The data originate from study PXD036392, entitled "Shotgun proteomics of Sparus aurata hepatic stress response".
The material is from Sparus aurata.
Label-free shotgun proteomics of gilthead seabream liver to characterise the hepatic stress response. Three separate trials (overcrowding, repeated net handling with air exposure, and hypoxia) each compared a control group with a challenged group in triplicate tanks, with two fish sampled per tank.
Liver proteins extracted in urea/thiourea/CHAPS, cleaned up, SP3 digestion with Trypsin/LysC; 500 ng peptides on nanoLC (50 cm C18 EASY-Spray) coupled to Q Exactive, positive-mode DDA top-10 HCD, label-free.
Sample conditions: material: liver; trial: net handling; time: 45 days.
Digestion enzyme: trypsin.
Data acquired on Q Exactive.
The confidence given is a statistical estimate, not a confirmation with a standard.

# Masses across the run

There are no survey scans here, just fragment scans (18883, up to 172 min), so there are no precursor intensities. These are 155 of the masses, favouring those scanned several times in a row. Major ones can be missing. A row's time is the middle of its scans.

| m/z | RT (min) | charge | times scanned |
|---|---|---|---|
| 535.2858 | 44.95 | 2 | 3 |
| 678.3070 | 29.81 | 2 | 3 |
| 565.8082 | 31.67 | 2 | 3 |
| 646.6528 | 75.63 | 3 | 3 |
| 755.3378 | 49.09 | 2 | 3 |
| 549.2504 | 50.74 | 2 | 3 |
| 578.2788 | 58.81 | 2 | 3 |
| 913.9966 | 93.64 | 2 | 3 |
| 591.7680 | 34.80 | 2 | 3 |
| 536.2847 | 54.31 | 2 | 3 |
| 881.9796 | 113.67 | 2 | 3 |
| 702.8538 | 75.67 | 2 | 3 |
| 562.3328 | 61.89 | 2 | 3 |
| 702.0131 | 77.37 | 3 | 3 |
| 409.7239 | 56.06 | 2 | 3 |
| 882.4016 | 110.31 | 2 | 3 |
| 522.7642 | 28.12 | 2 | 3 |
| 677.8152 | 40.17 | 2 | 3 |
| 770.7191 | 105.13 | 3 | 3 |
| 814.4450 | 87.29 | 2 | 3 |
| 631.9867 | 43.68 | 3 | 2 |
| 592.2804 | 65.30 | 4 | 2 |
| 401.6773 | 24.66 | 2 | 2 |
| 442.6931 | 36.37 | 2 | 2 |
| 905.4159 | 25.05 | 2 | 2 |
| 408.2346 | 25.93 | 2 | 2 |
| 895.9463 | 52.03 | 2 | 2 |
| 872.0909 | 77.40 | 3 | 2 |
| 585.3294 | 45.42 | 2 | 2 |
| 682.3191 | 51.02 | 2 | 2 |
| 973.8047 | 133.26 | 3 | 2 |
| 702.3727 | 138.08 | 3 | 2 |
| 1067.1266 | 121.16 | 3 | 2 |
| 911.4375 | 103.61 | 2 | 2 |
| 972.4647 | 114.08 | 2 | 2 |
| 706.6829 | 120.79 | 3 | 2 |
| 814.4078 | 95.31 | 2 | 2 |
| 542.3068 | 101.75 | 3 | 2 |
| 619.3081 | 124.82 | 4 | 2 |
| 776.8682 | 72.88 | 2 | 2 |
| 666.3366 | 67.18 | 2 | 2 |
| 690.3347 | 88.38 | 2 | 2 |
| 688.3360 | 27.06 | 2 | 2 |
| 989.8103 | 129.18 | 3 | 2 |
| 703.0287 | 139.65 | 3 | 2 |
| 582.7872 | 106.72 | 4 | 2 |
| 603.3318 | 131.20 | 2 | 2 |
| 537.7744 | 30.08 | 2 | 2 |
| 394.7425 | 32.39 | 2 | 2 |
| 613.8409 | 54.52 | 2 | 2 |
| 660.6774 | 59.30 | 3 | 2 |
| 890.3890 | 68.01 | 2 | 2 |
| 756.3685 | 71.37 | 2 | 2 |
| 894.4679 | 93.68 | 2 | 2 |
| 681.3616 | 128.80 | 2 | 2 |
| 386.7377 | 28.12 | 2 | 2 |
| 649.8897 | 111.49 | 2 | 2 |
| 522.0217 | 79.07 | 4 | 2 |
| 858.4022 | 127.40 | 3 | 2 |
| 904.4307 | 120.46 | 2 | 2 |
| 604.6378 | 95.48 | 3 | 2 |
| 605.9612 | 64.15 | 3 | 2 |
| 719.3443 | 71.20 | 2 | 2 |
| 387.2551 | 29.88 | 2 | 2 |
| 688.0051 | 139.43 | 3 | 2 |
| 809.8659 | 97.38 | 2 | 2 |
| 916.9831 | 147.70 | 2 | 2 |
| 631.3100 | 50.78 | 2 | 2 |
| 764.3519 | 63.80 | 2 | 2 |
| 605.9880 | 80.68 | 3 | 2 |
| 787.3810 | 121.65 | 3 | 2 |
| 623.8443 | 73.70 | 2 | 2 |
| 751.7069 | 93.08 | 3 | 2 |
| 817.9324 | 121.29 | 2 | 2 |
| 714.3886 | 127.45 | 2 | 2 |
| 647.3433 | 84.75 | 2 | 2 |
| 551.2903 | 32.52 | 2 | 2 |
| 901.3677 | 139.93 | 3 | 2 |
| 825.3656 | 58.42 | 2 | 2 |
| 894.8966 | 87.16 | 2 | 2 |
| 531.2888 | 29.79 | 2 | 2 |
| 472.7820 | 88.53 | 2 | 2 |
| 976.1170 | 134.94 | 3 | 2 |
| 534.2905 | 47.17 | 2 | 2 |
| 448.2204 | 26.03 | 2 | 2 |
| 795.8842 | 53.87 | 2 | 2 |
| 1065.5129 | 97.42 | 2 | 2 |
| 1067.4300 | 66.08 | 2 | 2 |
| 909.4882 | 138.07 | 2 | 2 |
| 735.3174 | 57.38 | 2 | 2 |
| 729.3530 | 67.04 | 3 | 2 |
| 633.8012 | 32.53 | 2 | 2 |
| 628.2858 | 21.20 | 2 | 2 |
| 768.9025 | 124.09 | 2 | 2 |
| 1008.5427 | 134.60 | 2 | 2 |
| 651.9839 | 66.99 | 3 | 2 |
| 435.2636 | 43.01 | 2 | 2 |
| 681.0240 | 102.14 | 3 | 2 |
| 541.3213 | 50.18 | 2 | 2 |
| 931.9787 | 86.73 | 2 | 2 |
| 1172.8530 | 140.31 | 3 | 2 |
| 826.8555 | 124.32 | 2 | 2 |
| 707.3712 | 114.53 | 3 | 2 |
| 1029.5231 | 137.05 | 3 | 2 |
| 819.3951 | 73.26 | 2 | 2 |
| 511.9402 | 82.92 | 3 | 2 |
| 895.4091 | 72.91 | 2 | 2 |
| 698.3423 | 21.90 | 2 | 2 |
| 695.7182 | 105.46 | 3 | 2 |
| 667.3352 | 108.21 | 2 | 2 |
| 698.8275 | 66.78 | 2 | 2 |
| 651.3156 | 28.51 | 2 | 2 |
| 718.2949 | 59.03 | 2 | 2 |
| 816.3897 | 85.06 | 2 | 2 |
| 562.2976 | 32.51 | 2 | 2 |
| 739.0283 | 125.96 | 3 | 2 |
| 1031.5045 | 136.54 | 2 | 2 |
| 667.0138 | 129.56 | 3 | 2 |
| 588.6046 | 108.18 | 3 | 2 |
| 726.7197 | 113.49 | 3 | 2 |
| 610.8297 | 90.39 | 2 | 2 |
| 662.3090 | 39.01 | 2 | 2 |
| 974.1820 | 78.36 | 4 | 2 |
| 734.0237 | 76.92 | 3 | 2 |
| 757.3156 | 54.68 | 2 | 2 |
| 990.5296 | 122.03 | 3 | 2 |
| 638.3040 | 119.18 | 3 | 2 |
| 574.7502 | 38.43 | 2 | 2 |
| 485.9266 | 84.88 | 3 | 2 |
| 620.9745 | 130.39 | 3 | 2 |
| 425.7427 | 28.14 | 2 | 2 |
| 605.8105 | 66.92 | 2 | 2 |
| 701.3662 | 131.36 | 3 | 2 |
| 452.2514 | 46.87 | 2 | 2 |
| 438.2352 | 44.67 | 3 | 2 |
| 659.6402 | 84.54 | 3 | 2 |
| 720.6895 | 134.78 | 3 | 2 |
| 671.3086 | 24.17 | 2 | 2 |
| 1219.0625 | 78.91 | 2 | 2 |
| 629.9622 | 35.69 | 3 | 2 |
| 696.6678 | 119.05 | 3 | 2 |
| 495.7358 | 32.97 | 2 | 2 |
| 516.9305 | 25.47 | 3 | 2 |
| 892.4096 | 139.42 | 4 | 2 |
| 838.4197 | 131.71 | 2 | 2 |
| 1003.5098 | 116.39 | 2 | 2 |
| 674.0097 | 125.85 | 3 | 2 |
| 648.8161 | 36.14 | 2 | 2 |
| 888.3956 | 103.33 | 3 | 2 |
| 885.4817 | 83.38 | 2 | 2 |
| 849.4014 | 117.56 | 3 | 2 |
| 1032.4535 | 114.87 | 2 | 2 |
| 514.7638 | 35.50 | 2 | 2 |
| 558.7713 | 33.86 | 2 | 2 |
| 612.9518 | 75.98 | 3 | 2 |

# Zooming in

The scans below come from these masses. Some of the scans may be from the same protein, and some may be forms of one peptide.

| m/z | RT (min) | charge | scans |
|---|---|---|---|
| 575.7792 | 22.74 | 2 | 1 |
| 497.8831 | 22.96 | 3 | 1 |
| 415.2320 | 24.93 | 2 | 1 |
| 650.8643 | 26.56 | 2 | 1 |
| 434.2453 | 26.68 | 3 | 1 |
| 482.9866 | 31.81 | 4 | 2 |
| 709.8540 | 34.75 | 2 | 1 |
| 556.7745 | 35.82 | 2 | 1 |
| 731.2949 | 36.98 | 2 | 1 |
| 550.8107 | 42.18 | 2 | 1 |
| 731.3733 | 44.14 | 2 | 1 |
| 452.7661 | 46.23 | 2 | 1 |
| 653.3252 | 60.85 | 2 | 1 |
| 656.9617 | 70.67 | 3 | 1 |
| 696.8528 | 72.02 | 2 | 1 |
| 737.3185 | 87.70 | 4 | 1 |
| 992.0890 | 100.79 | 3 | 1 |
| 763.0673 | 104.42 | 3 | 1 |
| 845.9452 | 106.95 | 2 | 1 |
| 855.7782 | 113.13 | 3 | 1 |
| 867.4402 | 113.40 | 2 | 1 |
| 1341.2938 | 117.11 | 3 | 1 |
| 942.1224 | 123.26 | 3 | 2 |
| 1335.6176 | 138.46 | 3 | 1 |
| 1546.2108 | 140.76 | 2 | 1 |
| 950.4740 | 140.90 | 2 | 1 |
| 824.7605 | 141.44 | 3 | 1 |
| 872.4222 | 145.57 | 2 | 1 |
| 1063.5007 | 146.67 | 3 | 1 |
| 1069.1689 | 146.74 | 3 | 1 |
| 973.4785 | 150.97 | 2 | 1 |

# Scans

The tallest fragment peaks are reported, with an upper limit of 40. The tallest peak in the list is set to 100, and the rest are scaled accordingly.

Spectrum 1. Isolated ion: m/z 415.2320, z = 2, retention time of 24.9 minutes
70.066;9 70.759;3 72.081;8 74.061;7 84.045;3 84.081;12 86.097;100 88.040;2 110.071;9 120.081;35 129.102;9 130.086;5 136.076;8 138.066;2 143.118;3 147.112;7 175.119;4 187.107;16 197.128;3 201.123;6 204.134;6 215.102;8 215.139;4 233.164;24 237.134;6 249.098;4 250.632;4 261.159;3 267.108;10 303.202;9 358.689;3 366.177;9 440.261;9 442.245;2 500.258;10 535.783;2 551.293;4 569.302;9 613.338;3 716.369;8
Peaks accounted for: imm L/I (86.10), imm F (120.08), a2 (233.16), y2-NH3 (187.11), imm K-NH3 (84.08), internal EH (267.11), imm H (110.07), y5 (569.30), y1-H2O (129.10), internal EHV (366.18), y3 (303.20), y4 (440.26), imm V (72.08), y6 (716.37), y1 (147.11), y2 (204.13), internal HV (237.13), y1-NH3 (130.09), internal EH-H2O (249.10), y5-H2O (551.29), b2 (261.16), imm E-H2O (84.05), y6++ (358.69)
Top candidate: LFEHVGK
ID confidence: very strong, 99%

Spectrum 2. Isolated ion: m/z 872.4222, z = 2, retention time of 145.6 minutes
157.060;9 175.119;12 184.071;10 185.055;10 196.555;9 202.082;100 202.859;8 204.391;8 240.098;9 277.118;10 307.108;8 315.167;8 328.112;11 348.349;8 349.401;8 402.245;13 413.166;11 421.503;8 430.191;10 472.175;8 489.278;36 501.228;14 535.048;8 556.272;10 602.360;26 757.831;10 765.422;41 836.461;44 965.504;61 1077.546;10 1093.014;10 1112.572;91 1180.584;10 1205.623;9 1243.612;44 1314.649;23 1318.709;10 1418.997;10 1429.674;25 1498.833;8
Peaks accounted for: b2 (202.08), y9 (1112.57), y8 (965.50), y7 (836.46), y10 (1243.61), y6 (765.42), y4 (489.28), y5 (602.36), y12 (1429.67), y11 (1314.65), b5 (501.23), y3 (402.25), y1 (175.12), b4-NH3 (413.17), internal FE (277.12), b2-NH3 (185.06), b4 (430.19), b2-H2O (184.07), b3 (315.17)
Top candidate: SNIDAMFEAYISNLR
ID confidence: very strong, 99%

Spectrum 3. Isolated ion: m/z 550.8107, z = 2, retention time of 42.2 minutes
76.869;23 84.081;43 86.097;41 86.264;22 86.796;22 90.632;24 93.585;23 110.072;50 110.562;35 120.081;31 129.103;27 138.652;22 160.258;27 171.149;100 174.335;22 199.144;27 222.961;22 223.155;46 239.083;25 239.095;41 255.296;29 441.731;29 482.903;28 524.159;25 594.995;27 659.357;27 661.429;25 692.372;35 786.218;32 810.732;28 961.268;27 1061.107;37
Peaks accounted for: a2 (171.15), imm K-NH3 (84.08), imm L/I (86.10), y1-H2O (129.10), b2 (199.14), y6 (659.36)
Top candidate: VVGSVAC(cam)LPAK
ID confidence: weak, 60%

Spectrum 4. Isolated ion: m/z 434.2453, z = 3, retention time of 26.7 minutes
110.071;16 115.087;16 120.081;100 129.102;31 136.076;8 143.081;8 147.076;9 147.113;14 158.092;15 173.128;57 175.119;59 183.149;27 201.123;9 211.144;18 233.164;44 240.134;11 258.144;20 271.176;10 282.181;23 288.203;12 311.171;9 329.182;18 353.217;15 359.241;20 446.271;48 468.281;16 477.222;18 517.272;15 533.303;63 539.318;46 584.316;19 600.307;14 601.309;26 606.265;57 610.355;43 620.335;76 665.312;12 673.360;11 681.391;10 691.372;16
Peaks accounted for: y6 (620.34), y5 (533.30), y1 (175.12), y4 (446.27), b5 (539.32), b6 (610.36), internal PI-CO (183.15), internal PIA (282.18), y3 (359.24), b2 (258.14), internal PI (211.14), b4 (468.28), internal AA-CO (115.09), y7 (691.37), internal PIAA (353.22), y1-NH3 (158.09), y2 (288.20), y7-H2O (673.36), b2-H2O (240.13), b7 (681.39), y2-NH3 (271.18), internal AA (143.08)
Top candidate: KEPIAAASSSALR
ID confidence: very strong, 99%

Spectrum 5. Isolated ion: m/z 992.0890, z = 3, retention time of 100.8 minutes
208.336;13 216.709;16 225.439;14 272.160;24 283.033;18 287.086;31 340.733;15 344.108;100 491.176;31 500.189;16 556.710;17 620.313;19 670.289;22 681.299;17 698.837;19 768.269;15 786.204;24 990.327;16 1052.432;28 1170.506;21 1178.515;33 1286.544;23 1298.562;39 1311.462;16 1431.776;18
Peaks accounted for: b3 (344.11), y22++ (1178.52), b2 (287.09), b4 (491.18), y9 (1052.43), internal ASL (272.16), y11 (1286.54)
Top candidate: (fo)-EEGFQPGGASLHSMMTPHGPDAEC(cam)FEK
ID confidence: weak, 40%

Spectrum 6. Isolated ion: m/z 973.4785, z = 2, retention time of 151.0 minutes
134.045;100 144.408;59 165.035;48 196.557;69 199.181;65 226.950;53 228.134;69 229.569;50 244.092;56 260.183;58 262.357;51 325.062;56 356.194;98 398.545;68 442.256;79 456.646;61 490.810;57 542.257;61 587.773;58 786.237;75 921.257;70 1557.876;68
Peaks accounted for: y1 (134.05), b5 (542.26), b2 (244.09)
Top candidate: NENLAANFLLNQLLEDD
ID confidence: weak, 60%

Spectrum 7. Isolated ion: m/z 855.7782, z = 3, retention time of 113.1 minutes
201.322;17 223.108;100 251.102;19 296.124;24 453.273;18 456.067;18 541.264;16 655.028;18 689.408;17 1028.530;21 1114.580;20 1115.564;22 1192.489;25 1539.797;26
Peaks accounted for: a2 (223.11), y14 (1539.80), y10 (1115.56), y9 (1028.53), b2 (251.10), internal PELI (453.27)
Top candidate: SYSPELIVHPVLDSPNAVEEIEK
ID confidence: weak, 60%

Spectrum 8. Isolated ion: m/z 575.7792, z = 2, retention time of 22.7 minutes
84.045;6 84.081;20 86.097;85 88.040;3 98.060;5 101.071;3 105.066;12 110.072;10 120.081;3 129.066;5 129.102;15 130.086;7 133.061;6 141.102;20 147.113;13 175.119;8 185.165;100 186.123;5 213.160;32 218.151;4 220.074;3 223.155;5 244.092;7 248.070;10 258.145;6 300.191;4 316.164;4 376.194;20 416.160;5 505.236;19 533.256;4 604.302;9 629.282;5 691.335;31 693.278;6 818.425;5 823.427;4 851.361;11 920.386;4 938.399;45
Peaks accounted for: a2 (185.17), imm L/I (86.10), y9 (938.40), b2 (213.16), y7 (691.34), y4 (376.19), y5 (505.24), y8 (851.36), internal SC(cam) (248.07), y6 (604.30), y1 (175.12), imm E-H2O (84.05), b3 (300.19), y9-H2O (920.39), internal SC(cam)-CO (220.07)
Top candidate: VISC(cam)SVEGSGR
ID confidence: very strong, 99%

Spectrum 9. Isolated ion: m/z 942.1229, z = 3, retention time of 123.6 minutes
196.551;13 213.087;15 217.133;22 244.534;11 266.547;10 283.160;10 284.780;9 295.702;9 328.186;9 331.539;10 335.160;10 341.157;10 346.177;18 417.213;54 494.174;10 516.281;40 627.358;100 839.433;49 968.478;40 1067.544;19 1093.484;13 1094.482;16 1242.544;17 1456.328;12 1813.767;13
Peaks accounted for: y5 (627.36), b4 (417.21), y7 (839.43), y8 (968.48), b5 (516.28), a2 (217.13), y9 (1067.54), b3 (346.18), internal PD (213.09)
Top candidate: PFTAVPSGNLTENWNEVEPDPNQLR
ID confidence: strong, 90%

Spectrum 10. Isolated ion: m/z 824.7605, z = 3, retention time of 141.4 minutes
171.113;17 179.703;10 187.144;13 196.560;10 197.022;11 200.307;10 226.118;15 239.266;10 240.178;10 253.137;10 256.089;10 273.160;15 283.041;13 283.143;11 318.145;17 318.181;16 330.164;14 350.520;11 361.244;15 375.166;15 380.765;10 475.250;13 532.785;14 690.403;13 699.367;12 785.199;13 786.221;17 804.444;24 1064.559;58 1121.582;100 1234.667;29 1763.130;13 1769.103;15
Peaks accounted for: y10 (1121.58), y9 (1064.56), y11 (1234.67), y7 (804.44), b2 (171.11), internal GPY (318.15), b3 (318.18), internal PYN (375.17), y3 (361.24), internal LTD (330.16), y9++ (532.79), y8-H2O++ (475.25), y6 (690.40)
Top candidate: VAFYTALTDAGQLGPYNTDITLK
ID confidence: strong, 90%

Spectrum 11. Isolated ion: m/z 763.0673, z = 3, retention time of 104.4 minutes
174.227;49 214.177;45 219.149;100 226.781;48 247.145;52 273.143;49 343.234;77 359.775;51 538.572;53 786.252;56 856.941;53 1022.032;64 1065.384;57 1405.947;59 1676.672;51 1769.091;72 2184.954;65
Peaks accounted for: a2 (219.15), y3 (343.23), y16++ (856.94), b2 (247.15)
Top candidate: VFTNIGNAYRPSTGFFTAPVK
ID confidence: weak, 60%

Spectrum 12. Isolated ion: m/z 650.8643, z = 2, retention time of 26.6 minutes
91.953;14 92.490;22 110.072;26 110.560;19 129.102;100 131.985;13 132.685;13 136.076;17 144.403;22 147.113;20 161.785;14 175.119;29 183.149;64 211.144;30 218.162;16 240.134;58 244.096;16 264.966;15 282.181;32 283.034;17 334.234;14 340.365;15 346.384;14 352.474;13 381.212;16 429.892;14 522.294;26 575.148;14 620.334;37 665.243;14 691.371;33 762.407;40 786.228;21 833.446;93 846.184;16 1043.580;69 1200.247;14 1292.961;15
The same neutral mass as scan 4, at another charge and at about the same time. Recurring here: that scan's y1, y6 and y7.
Peaks accounted for: y9 (833.45), y11 (1043.58), b2-H2O (240.13), y8 (762.41), y6 (620.33), y7 (691.37), internal PIA (282.18), y1 (175.12), y11++ (522.29)
Top candidate: KEPIAAASSSALR
ID confidence: very strong, 99%

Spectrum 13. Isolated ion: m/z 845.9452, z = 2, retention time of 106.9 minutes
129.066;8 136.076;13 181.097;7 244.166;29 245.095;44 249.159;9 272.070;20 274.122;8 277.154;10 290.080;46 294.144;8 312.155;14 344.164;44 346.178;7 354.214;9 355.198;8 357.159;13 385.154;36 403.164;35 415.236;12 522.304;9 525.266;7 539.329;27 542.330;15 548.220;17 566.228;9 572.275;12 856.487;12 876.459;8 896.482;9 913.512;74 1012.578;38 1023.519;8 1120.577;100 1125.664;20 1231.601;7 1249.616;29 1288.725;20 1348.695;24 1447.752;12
Peaks accounted for: y9 (913.51), b2 (290.08), y10 (1012.58), b3-H2O (385.15), b3 (403.16), y2 (244.17), y12 (1288.73), b2-H2O (272.07), y11 (1125.66), b4-H2O (548.22), y5 (542.33), imm Y (136.08), y8 (856.49), internal IY (277.15), y3-H2O (354.21), y9-NH3 (896.48), b4 (566.23), internal IY-CO (249.16), internal C(cam)I (274.12), y3-NH3 (355.20)
Top candidate: EC(cam)IYLVGNSLGLQPK
ID confidence: very strong, 99%

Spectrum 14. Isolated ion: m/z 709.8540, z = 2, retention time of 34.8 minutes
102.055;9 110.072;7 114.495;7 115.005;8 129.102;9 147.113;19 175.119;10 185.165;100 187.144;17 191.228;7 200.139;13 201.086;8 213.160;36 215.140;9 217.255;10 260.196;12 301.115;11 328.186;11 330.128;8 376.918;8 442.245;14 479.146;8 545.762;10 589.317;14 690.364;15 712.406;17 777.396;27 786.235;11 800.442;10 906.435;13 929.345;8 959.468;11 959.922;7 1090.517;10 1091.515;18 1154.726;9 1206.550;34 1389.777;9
Peaks accounted for: a2 (185.17), b2 (213.16), y11 (1206.55), y7 (777.40), y1 (147.11), y10 (1091.52), y6 (690.36), y5 (589.32), y8 (906.44), y2 (260.20), b3 (328.19), internal DGQ (301.12), imm E (102.06), y1-H2O (129.10), internal AEE (330.13), internal AE (201.09)
Top candidate: LVDGQESTAEEIK
ID confidence: very strong, 99%

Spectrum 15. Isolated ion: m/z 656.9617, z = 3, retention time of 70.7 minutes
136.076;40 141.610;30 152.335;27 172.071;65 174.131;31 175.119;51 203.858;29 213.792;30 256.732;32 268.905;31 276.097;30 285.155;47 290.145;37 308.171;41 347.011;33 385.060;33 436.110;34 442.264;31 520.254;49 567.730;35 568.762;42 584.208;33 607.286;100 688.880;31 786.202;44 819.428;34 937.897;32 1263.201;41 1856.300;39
Peaks accounted for: y5 (607.29), b2 (172.07), y1 (175.12), y4 (520.25), b3 (285.16), internal GIH (308.17), imm Y (136.08), y2 (290.15)
Top candidate: NGIGIHMYTC(cam)NTSMVDR
ID confidence: strong, 90%

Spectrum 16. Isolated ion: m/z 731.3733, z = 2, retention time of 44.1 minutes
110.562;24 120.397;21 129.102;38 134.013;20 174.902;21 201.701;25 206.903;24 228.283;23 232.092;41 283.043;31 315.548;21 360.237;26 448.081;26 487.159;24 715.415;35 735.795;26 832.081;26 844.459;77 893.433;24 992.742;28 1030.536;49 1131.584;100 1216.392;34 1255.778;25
Peaks accounted for: y9 (1131.58), y7 (844.46), y8 (1030.54), b3 (232.09), y6 (715.42), y3 (360.24)
Top candidate: SSGVTWENLQGKR
ID confidence: very strong, 99%

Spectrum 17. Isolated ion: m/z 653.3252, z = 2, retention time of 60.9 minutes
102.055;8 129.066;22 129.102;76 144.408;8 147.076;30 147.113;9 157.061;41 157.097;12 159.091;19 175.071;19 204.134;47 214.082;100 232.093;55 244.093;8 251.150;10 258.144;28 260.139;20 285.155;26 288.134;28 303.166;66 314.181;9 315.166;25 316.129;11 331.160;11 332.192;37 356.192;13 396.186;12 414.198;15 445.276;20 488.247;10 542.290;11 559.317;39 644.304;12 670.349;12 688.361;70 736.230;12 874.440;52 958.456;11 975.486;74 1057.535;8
Compared with scan 16, this peptide measures about 156.10 Da lighter. The peaks in common include scan 16's b3. Shifted by that mass: that scan's y6 to 559.32 (y5 here), y7 to 688.36 (y6 here), y8 to 874.44 (y7 here), y9 to 975.49 (y8 here).
Peaks accounted for: b3-H2O (214.08), y1-H2O (129.10), y8 (975.49), y6 (688.36), a4 (303.17), b3 (232.09), y7 (874.44), y2 (204.13), b2-H2O (157.06), y5 (559.32), y3 (332.19), a2 (147.08), internal GVT (258.14), internal TW (288.13), y3-NH3 (315.17), internal TW-CO (260.14), y4 (445.28), b2 (175.07), imm W (159.09), b5-H2O (414.20), internal NLQ (356.19), internal GV (157.10), y6-H2O (670.35), internal WE (316.13), b4 (331.16), y5-NH3 (542.29), y8-NH3 (958.46), y8++ (488.25), y3-H2O (314.18), y1 (147.11), y9-NH3 (1057.54), internal EN (244.09), imm E (102.06)
Top candidate: SSGVTWENLQGK
ID confidence: very strong, 99%

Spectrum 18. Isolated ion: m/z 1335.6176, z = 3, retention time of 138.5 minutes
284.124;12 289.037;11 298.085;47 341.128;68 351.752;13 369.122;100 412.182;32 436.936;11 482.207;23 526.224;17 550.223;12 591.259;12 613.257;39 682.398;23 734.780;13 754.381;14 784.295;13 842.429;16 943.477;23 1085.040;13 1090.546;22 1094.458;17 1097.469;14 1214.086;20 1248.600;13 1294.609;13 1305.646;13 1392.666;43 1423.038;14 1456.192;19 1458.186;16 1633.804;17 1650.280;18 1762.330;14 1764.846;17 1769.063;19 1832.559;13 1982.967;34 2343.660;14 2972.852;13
Peaks accounted for: b4 (369.12), a4 (341.13), b3 (298.09), y13 (1392.67), internal PEGQNS (613.26), internal PEGQ (412.18), b5 (482.21), y8 (943.48), y6 (682.40), y9 (1090.55), y22++ (1214.09), y26++ (1456.19), b11 (1094.46), internal PEGQN (526.22), y15 (1633.80), y7 (842.43), y32++ (1762.33), y12 (1305.65), y11 (1248.60), internal PEG (284.12)
Top candidate: C(pyrocam)PGALPEGQNSPQVC(cam)PYGLYAEQLSGSAFTC(cam)PRPANK
ID confidence: weak, 40%

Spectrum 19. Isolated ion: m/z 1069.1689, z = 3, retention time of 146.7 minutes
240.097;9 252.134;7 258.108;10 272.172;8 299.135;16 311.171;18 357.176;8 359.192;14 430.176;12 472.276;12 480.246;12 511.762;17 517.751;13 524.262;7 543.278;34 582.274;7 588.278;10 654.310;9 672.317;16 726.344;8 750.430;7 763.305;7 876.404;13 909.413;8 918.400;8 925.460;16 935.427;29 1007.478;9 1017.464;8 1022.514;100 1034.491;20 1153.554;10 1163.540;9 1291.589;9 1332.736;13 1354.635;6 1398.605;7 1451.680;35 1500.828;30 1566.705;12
Peaks accounted for: y10 (1022.51), y5 (543.28), b8 (935.43), b9 (1034.49), b3 (311.17), y10++ (511.76), y6 (672.32), y9 (925.46), y3 (359.19), internal SNMP (430.18), internal PPGVE (480.25), y11 (1153.55), b5 (588.28), internal EQ (258.11), internal EQ-H2O (240.10), b11 (1291.59), b10 (1163.54), y6-H2O (654.31), b9-NH3 (1017.46), b8-NH3 (918.40), internal VEQ (357.18), internal PPG (252.13), y13 (1354.64)
Top candidate: NPVNYFAEVEQLAFDP(ox)SNMPPGVEPSPDK isolated at M+1
ID confidence: strong, 85%

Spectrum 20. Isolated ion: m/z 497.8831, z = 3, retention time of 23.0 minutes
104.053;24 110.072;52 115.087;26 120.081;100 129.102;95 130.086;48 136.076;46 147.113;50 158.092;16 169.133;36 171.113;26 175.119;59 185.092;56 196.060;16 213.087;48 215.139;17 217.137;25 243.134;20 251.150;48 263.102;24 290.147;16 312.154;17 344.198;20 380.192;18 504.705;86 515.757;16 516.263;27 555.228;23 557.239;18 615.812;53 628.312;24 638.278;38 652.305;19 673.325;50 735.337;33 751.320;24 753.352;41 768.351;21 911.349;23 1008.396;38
Peaks accounted for: y1-H2O (129.10), y8++ (504.71), a2 (185.09), imm H (110.07), y1 (147.11), y1-NH3 (130.09), b2 (213.09), imm Y (136.08), y8 (1008.40), y6 (751.32), y9++ (555.23), y7 (911.35), y4 (557.24), b3 (312.15)
Top candidate: DPVATPC(cam)GHSYC(cam)K
ID confidence: very strong, 99%

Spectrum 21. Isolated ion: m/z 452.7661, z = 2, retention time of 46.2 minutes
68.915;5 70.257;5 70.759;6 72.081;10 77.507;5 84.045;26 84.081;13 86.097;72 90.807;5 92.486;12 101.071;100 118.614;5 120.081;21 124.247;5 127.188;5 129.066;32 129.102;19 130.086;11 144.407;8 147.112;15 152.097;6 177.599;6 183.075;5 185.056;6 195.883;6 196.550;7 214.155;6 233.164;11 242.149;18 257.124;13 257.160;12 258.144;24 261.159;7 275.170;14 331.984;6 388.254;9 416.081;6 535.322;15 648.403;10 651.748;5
Peaks accounted for: a2 (101.07), imm L/I (86.10), b2 (129.07), imm Q-NH3 (84.05), y2-NH3 (258.14), imm F (120.08), y1-H2O (129.10), internal QL (242.15), y1 (147.11), y4 (535.32), y2 (275.17), imm K-NH3 (84.08), b3 (257.12), y2-H2O (257.16), internal LF-CO (233.16), y1-NH3 (130.09), y5 (648.40), y3 (388.25), internal LF (261.16), internal QL-CO (214.16)
Top candidate: GAQLFIQK
ID confidence: very strong, 99%

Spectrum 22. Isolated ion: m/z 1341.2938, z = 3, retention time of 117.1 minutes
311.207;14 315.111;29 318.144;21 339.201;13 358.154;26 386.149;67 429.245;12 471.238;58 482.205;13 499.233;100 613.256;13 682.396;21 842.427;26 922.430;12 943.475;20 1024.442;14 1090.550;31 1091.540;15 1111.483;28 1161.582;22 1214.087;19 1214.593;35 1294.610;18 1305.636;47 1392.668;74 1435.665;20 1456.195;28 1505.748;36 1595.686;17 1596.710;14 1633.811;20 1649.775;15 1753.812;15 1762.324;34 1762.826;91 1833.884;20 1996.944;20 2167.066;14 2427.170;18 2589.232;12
Peaks accounted for: b5 (499.23), y32++ iso1 (1762.83), y13 (1392.67), b4 (386.15), a5 (471.24), y12 (1305.64), y14 (1505.75), y22++ iso1 (1214.59), y32++ (1762.32), y9 (1090.55), b3 (315.11), y26++ (1456.20), b11 (1111.48), a4 (358.15), y7 (842.43), y10 (1161.58), internal PYG (318.14), y6 (682.40), y18 (1996.94), y17 (1833.88), y15 (1633.81), y8 (943.48), b14 (1435.67), y22++ (1214.09), y22 (2427.17), b15 (1595.69), y32-NH3++ (1753.81), b10 (1024.44), y20 (2167.07), internal PGAL (339.20), internal PEGQNS (613.26), y4 (429.25)
Top candidate: C(cam)PGALPEGQNSPQVC(cam)PYGLYAEQLSGSAFTC(cam)PRPANK
ID confidence: very strong, 99%

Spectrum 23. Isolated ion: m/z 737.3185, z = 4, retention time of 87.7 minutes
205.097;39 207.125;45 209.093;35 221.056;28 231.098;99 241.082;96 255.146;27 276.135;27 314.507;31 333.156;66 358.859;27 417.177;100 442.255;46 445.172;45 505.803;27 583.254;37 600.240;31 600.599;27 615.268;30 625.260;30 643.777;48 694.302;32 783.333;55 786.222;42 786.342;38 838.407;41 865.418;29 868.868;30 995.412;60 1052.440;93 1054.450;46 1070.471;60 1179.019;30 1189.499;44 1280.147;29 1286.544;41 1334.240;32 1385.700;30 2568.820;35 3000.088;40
Peaks accounted for: a2 (231.10), b2-H2O (241.08), y9 (1052.44), internal GFQ (333.16), y8 (995.41), y6 (783.33), y11++ (643.78), b4-H2O (445.17), y10 (1189.50), y11 (1286.54), internal GF (205.10), y4 (583.25), y12++ (694.30), y15++ (868.87), y16+++ (625.26), internal FQ (276.14)
Top candidate: EEGFQPGGASLHSMMTPHGPDAEC(cam)FEK
ID confidence: strong, 90%

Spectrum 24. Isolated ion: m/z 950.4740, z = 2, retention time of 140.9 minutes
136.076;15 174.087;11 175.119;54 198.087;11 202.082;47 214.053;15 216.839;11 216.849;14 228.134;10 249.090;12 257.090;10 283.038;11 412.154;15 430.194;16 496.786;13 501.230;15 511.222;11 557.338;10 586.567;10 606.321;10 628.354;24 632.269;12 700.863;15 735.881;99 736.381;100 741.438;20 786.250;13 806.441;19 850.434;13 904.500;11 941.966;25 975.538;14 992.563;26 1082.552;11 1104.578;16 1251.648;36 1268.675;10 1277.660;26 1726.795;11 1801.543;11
Compared with scan 2, the neutral mass is about 156.10 Da heavier. Shared peaks include scan 2's b2, b4, b5 and y1. Shifted by that mass: scan 2's y7 to 992.56 (y8 here), y9 to 1268.68 (y10 here).
Peaks accounted for: y12++ iso1 (736.38), y12++ (735.88), y1 (175.12), b2 (202.08), y10-NH3 (1251.65), y8 (992.56), prec-NH3++ (941.97), y5-NH3 (628.35), y6-NH3 (741.44), b4 (430.19), y9-NH3 (1104.58), b5 (501.23), imm Y (136.08), y8-NH3 (975.54), y8++ (496.79), b6 (632.27), y7-NH3 (904.50), a2 (174.09), internal FEAY (511.22), y10 (1268.68), internal NI (228.13)
Top candidate: SNIDAMFEAYISNLRR
ID confidence: strong, 90%

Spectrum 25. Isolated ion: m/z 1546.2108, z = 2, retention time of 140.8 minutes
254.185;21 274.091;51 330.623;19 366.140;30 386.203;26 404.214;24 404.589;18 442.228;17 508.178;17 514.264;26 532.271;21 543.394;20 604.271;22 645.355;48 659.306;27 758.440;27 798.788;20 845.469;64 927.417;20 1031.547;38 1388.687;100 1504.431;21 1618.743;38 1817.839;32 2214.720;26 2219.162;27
Peaks accounted for: y11 (1388.69), y7 (845.47), y5 (645.36), y8 (1031.55), y13 (1618.74), y15 (1817.84), y6 (758.44), b7 (659.31), y4-H2O (514.26), y3-H2O (386.20), y3 (404.21), y4 (532.27)
Top candidate: LSSAGGWTGQESLAQDDPEMWSLLQQEK
ID confidence: strong, 90%

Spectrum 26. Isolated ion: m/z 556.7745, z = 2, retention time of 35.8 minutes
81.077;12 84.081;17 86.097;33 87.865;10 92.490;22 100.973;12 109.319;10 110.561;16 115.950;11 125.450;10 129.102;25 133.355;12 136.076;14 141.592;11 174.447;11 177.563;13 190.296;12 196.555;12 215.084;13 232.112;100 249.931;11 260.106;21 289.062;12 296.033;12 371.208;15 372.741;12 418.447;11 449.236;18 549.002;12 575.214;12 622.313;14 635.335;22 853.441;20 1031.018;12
Peaks accounted for: a2 (232.11), y1-H2O (129.10), y7 (635.34), b2 (260.11), y9 (853.44), y5 (449.24), imm K-NH3 (84.08)
Top candidate: C(cam)VAFVSTGGSK
ID confidence: strong, 90%

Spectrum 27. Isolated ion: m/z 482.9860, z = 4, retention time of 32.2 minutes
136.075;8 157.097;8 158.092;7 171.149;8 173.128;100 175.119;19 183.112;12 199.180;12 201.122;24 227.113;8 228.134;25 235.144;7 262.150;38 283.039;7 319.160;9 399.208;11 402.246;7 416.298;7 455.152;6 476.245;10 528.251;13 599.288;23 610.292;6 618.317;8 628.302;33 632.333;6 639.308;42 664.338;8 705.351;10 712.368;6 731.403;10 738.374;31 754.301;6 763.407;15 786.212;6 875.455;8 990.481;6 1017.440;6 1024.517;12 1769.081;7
Peaks accounted for: a2 (173.13), b2 (201.12), y5 (599.29), y1 (175.12), y4 (528.25), y9 (1024.52), b2-H2O (183.11), y3 (399.21), y1-NH3 (158.09), y6 (712.37), internal DSDH (455.15)
Top candidate: SLLDSDHHPSQIAESHR
ID confidence: strong, 90%

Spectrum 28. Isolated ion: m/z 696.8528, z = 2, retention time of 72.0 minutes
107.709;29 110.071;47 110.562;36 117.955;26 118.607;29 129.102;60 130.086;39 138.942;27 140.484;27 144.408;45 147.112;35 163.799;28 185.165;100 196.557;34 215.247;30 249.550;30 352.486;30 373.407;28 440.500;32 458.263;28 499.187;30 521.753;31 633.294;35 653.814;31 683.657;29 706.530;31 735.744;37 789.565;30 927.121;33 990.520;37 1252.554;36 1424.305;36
Peaks accounted for: no ion series assigned
Top candidate: not identified

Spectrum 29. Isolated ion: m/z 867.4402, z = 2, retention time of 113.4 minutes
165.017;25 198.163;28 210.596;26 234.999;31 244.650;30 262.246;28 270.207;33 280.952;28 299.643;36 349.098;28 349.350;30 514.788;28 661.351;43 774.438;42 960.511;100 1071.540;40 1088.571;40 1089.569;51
Peaks accounted for: y8 (960.51), y9 iso1 (1089.57), y6 (661.35), y7 (774.44), y9-NH3 (1071.54), y9 (1088.57)
Top candidate: DTTNTIQWLGQESLK
ID confidence: strong, 90%

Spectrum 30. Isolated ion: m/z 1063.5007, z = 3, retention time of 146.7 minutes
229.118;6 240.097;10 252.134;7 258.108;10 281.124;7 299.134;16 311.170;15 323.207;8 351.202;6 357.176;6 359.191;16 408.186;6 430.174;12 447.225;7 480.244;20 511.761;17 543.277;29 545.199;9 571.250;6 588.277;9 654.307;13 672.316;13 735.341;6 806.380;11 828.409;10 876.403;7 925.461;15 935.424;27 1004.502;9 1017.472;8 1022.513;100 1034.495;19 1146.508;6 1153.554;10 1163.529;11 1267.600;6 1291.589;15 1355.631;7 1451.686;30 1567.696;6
Peaks accounted for: y10 (1022.51), y14 (1451.69), y5 (543.28), b8 (935.42), internal PPGVE (480.24), b9 (1034.50), y10++ (511.76), y3 (359.19), internal PSN (299.13), b3 (311.17), b11 (1291.59), y9 (925.46), y6-H2O (654.31), y6 (672.32), internal PSNM (430.17), b7 (806.38), b10 (1163.53), y11 (1153.55), y8 (828.41), internal EQ-H2O (240.10), internal EQ (258.11), b5 (588.28), y10-H2O (1004.50), b9-NH3 (1017.47), internal PSN-H2O (281.12), internal FAEV (447.23), internal PPG (252.13), b5-NH3 (571.25), b4-NH3 (408.19), y12 (1267.60), b6 (735.34), internal PPGV (351.20), b10-NH3 (1146.51), internal EV (229.12), internal VEQ (357.18)
Top candidate: NPVNYFAEVEQLAFDPSNMPPGVEPSPDK
ID confidence: very strong, 99%

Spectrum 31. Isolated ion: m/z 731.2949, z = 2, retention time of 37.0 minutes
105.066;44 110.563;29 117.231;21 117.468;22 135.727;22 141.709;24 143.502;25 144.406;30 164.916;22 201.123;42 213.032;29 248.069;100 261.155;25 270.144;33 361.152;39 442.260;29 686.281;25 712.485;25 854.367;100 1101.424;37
Peaks accounted for: b2 (248.07), y7 (854.37), internal LS (201.12), b3 (361.15), y9 (1101.42), y5 (686.28)
Top candidate: SC(cam)LSC(cam)PASYC(cam)EK
ID confidence: strong, 90%

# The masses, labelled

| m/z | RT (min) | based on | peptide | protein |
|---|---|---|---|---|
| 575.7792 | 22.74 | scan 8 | VISC(cam)SVEGSGR | NAXD |
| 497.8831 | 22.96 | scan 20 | DPVATPC(cam)GHSYC(cam)K | Tripartite motif-containing protein 16-like (A0A671U8S0) |
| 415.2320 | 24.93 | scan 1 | LFEHVGK | CAT |
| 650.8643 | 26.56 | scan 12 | KEPIAAASSSALR | Serotransferrin (F2YLA1) |
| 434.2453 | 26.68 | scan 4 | KEPIAAASSSALR | Serotransferrin (F2YLA1) |
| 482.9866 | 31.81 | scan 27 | SLLDSDHHPSQIAESHR | HAL |
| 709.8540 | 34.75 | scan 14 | LVDGQESTAEEIK | ACSF2 |
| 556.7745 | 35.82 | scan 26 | C(cam)VAFVSTGGSK | PGLS |
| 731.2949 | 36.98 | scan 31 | SC(cam)LSC(cam)PASYC(cam)EK | a variant or close relative of Tripartite motif-containing protein 16-like (A0A671U8S0) |
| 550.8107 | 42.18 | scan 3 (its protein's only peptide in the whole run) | VVGSVAC(cam)LPAK (uncertain) | nat8, if the peptide is right (rests on one peptide) |
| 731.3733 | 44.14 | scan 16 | SSGVTWENLQGKR | Serotransferrin (F2YLA1) |
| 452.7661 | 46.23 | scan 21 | GAQLFIQK | CAT |
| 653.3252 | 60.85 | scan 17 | SSGVTWENLQGK | Serotransferrin (F2YLA1) |
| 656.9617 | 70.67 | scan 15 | NGIGIHMYTC(cam)NTSMVDR | HGD |
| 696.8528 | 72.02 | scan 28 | unknown | - |
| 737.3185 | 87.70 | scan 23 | EEGFQPGGASLHSMMTPHGPDAEC(cam)FEK | HGD |
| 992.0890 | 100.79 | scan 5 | (fo)-EEGFQPGGASLHSMMTPHGPDAEC(cam)FEK (only a guess) | HGD, if the peptide is right |
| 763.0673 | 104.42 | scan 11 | VFTNIGNAYRPSTGFFTAPVK (uncertain) | a variant or close relative of C1q domain-containing protein (A0A671X089), if the peptide is right |
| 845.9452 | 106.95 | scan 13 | EC(cam)IYLVGNSLGLQPK | KYNU |
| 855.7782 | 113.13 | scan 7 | SYSPELIVHPVLDSPNAVEEIEK (uncertain) | NAXD, if the peptide is right |
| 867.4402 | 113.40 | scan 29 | DTTNTIQWLGQESLK | HAL |
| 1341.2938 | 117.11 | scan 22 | C(cam)PGALPEGQNSPQVC(cam)PYGLYAEQLSGSAFTC(cam)PRPANK | HGD |
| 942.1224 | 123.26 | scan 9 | PFTAVPSGNLTENWNEVEPDPNQLR | HGD |
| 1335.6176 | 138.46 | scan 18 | C(pyrocam)PGALPEGQNSPQVC(cam)PYGLYAEQLSGSAFTC(cam)PRPANK (only a guess) | HGD, if the peptide is right |
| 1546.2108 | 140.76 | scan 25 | LSSAGGWTGQESLAQDDPEMWSLLQQEK | SHMT2 |
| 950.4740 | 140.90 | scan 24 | SNIDAMFEAYISNLRR | Cytoskeletal type II keratin 8 (A0A1S6JYS2) |
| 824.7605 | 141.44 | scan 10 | VAFYTALTDAGQLGPYNTDITLK | C1q domain-containing protein (A0A671X089) |
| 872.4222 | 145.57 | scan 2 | SNIDAMFEAYISNLR | Cytoskeletal type II keratin 8 (A0A1S6JYS2) |
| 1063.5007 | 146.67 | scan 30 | NPVNYFAEVEQLAFDPSNMPPGVEPSPDK | CAT |
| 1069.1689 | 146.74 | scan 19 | NPVNYFAEVEQLAFDP(ox)SNMPPGVEPSPDK isolated at M+1 | CAT |
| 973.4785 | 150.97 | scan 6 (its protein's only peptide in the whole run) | NENLAANFLLNQLLEDD (uncertain) | RAD23A, if the peptide is right (rests on one peptide) |

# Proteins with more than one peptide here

- Scans 1, 19, 21 and 30: 3 peptides of Catalase (CAT, M9P0A8). These scans cover residues 99-105, 321-349 and 469-476 of its 529 residues.
- Scans 2 and 24: 2 peptides of Cytoskeletal type II keratin 8 (A0A1S6JYS2). These scans cover residues 164-179 of its 540 residues.
- Scans 4, 12, 16 and 17: 3 peptides of Serotransferrin (Tf, F2YLA1). These scans cover residues 329-341 and 438-450 of its 691 residues.
- Scans 9, 15, 22 and 23: 4 peptides of Homogentisate 1,2-dioxygenase (HGD, A0A671WGN9). These scans cover residues 18-54, 69-93, 121-137 and 346-372 of its 435 residues. Scans 5 and 18 may belong here too.
- Scans 20 and 31: 2 peptides of Tripartite motif-containing protein 16-like (A0A671U8S0) or of its close relatives.
- Scans 27 and 29: 2 peptides of Histidine ammonia-lyase (HAL, A0A671U271). These scans cover residues 19-33 and 400-416 of its 684 residues.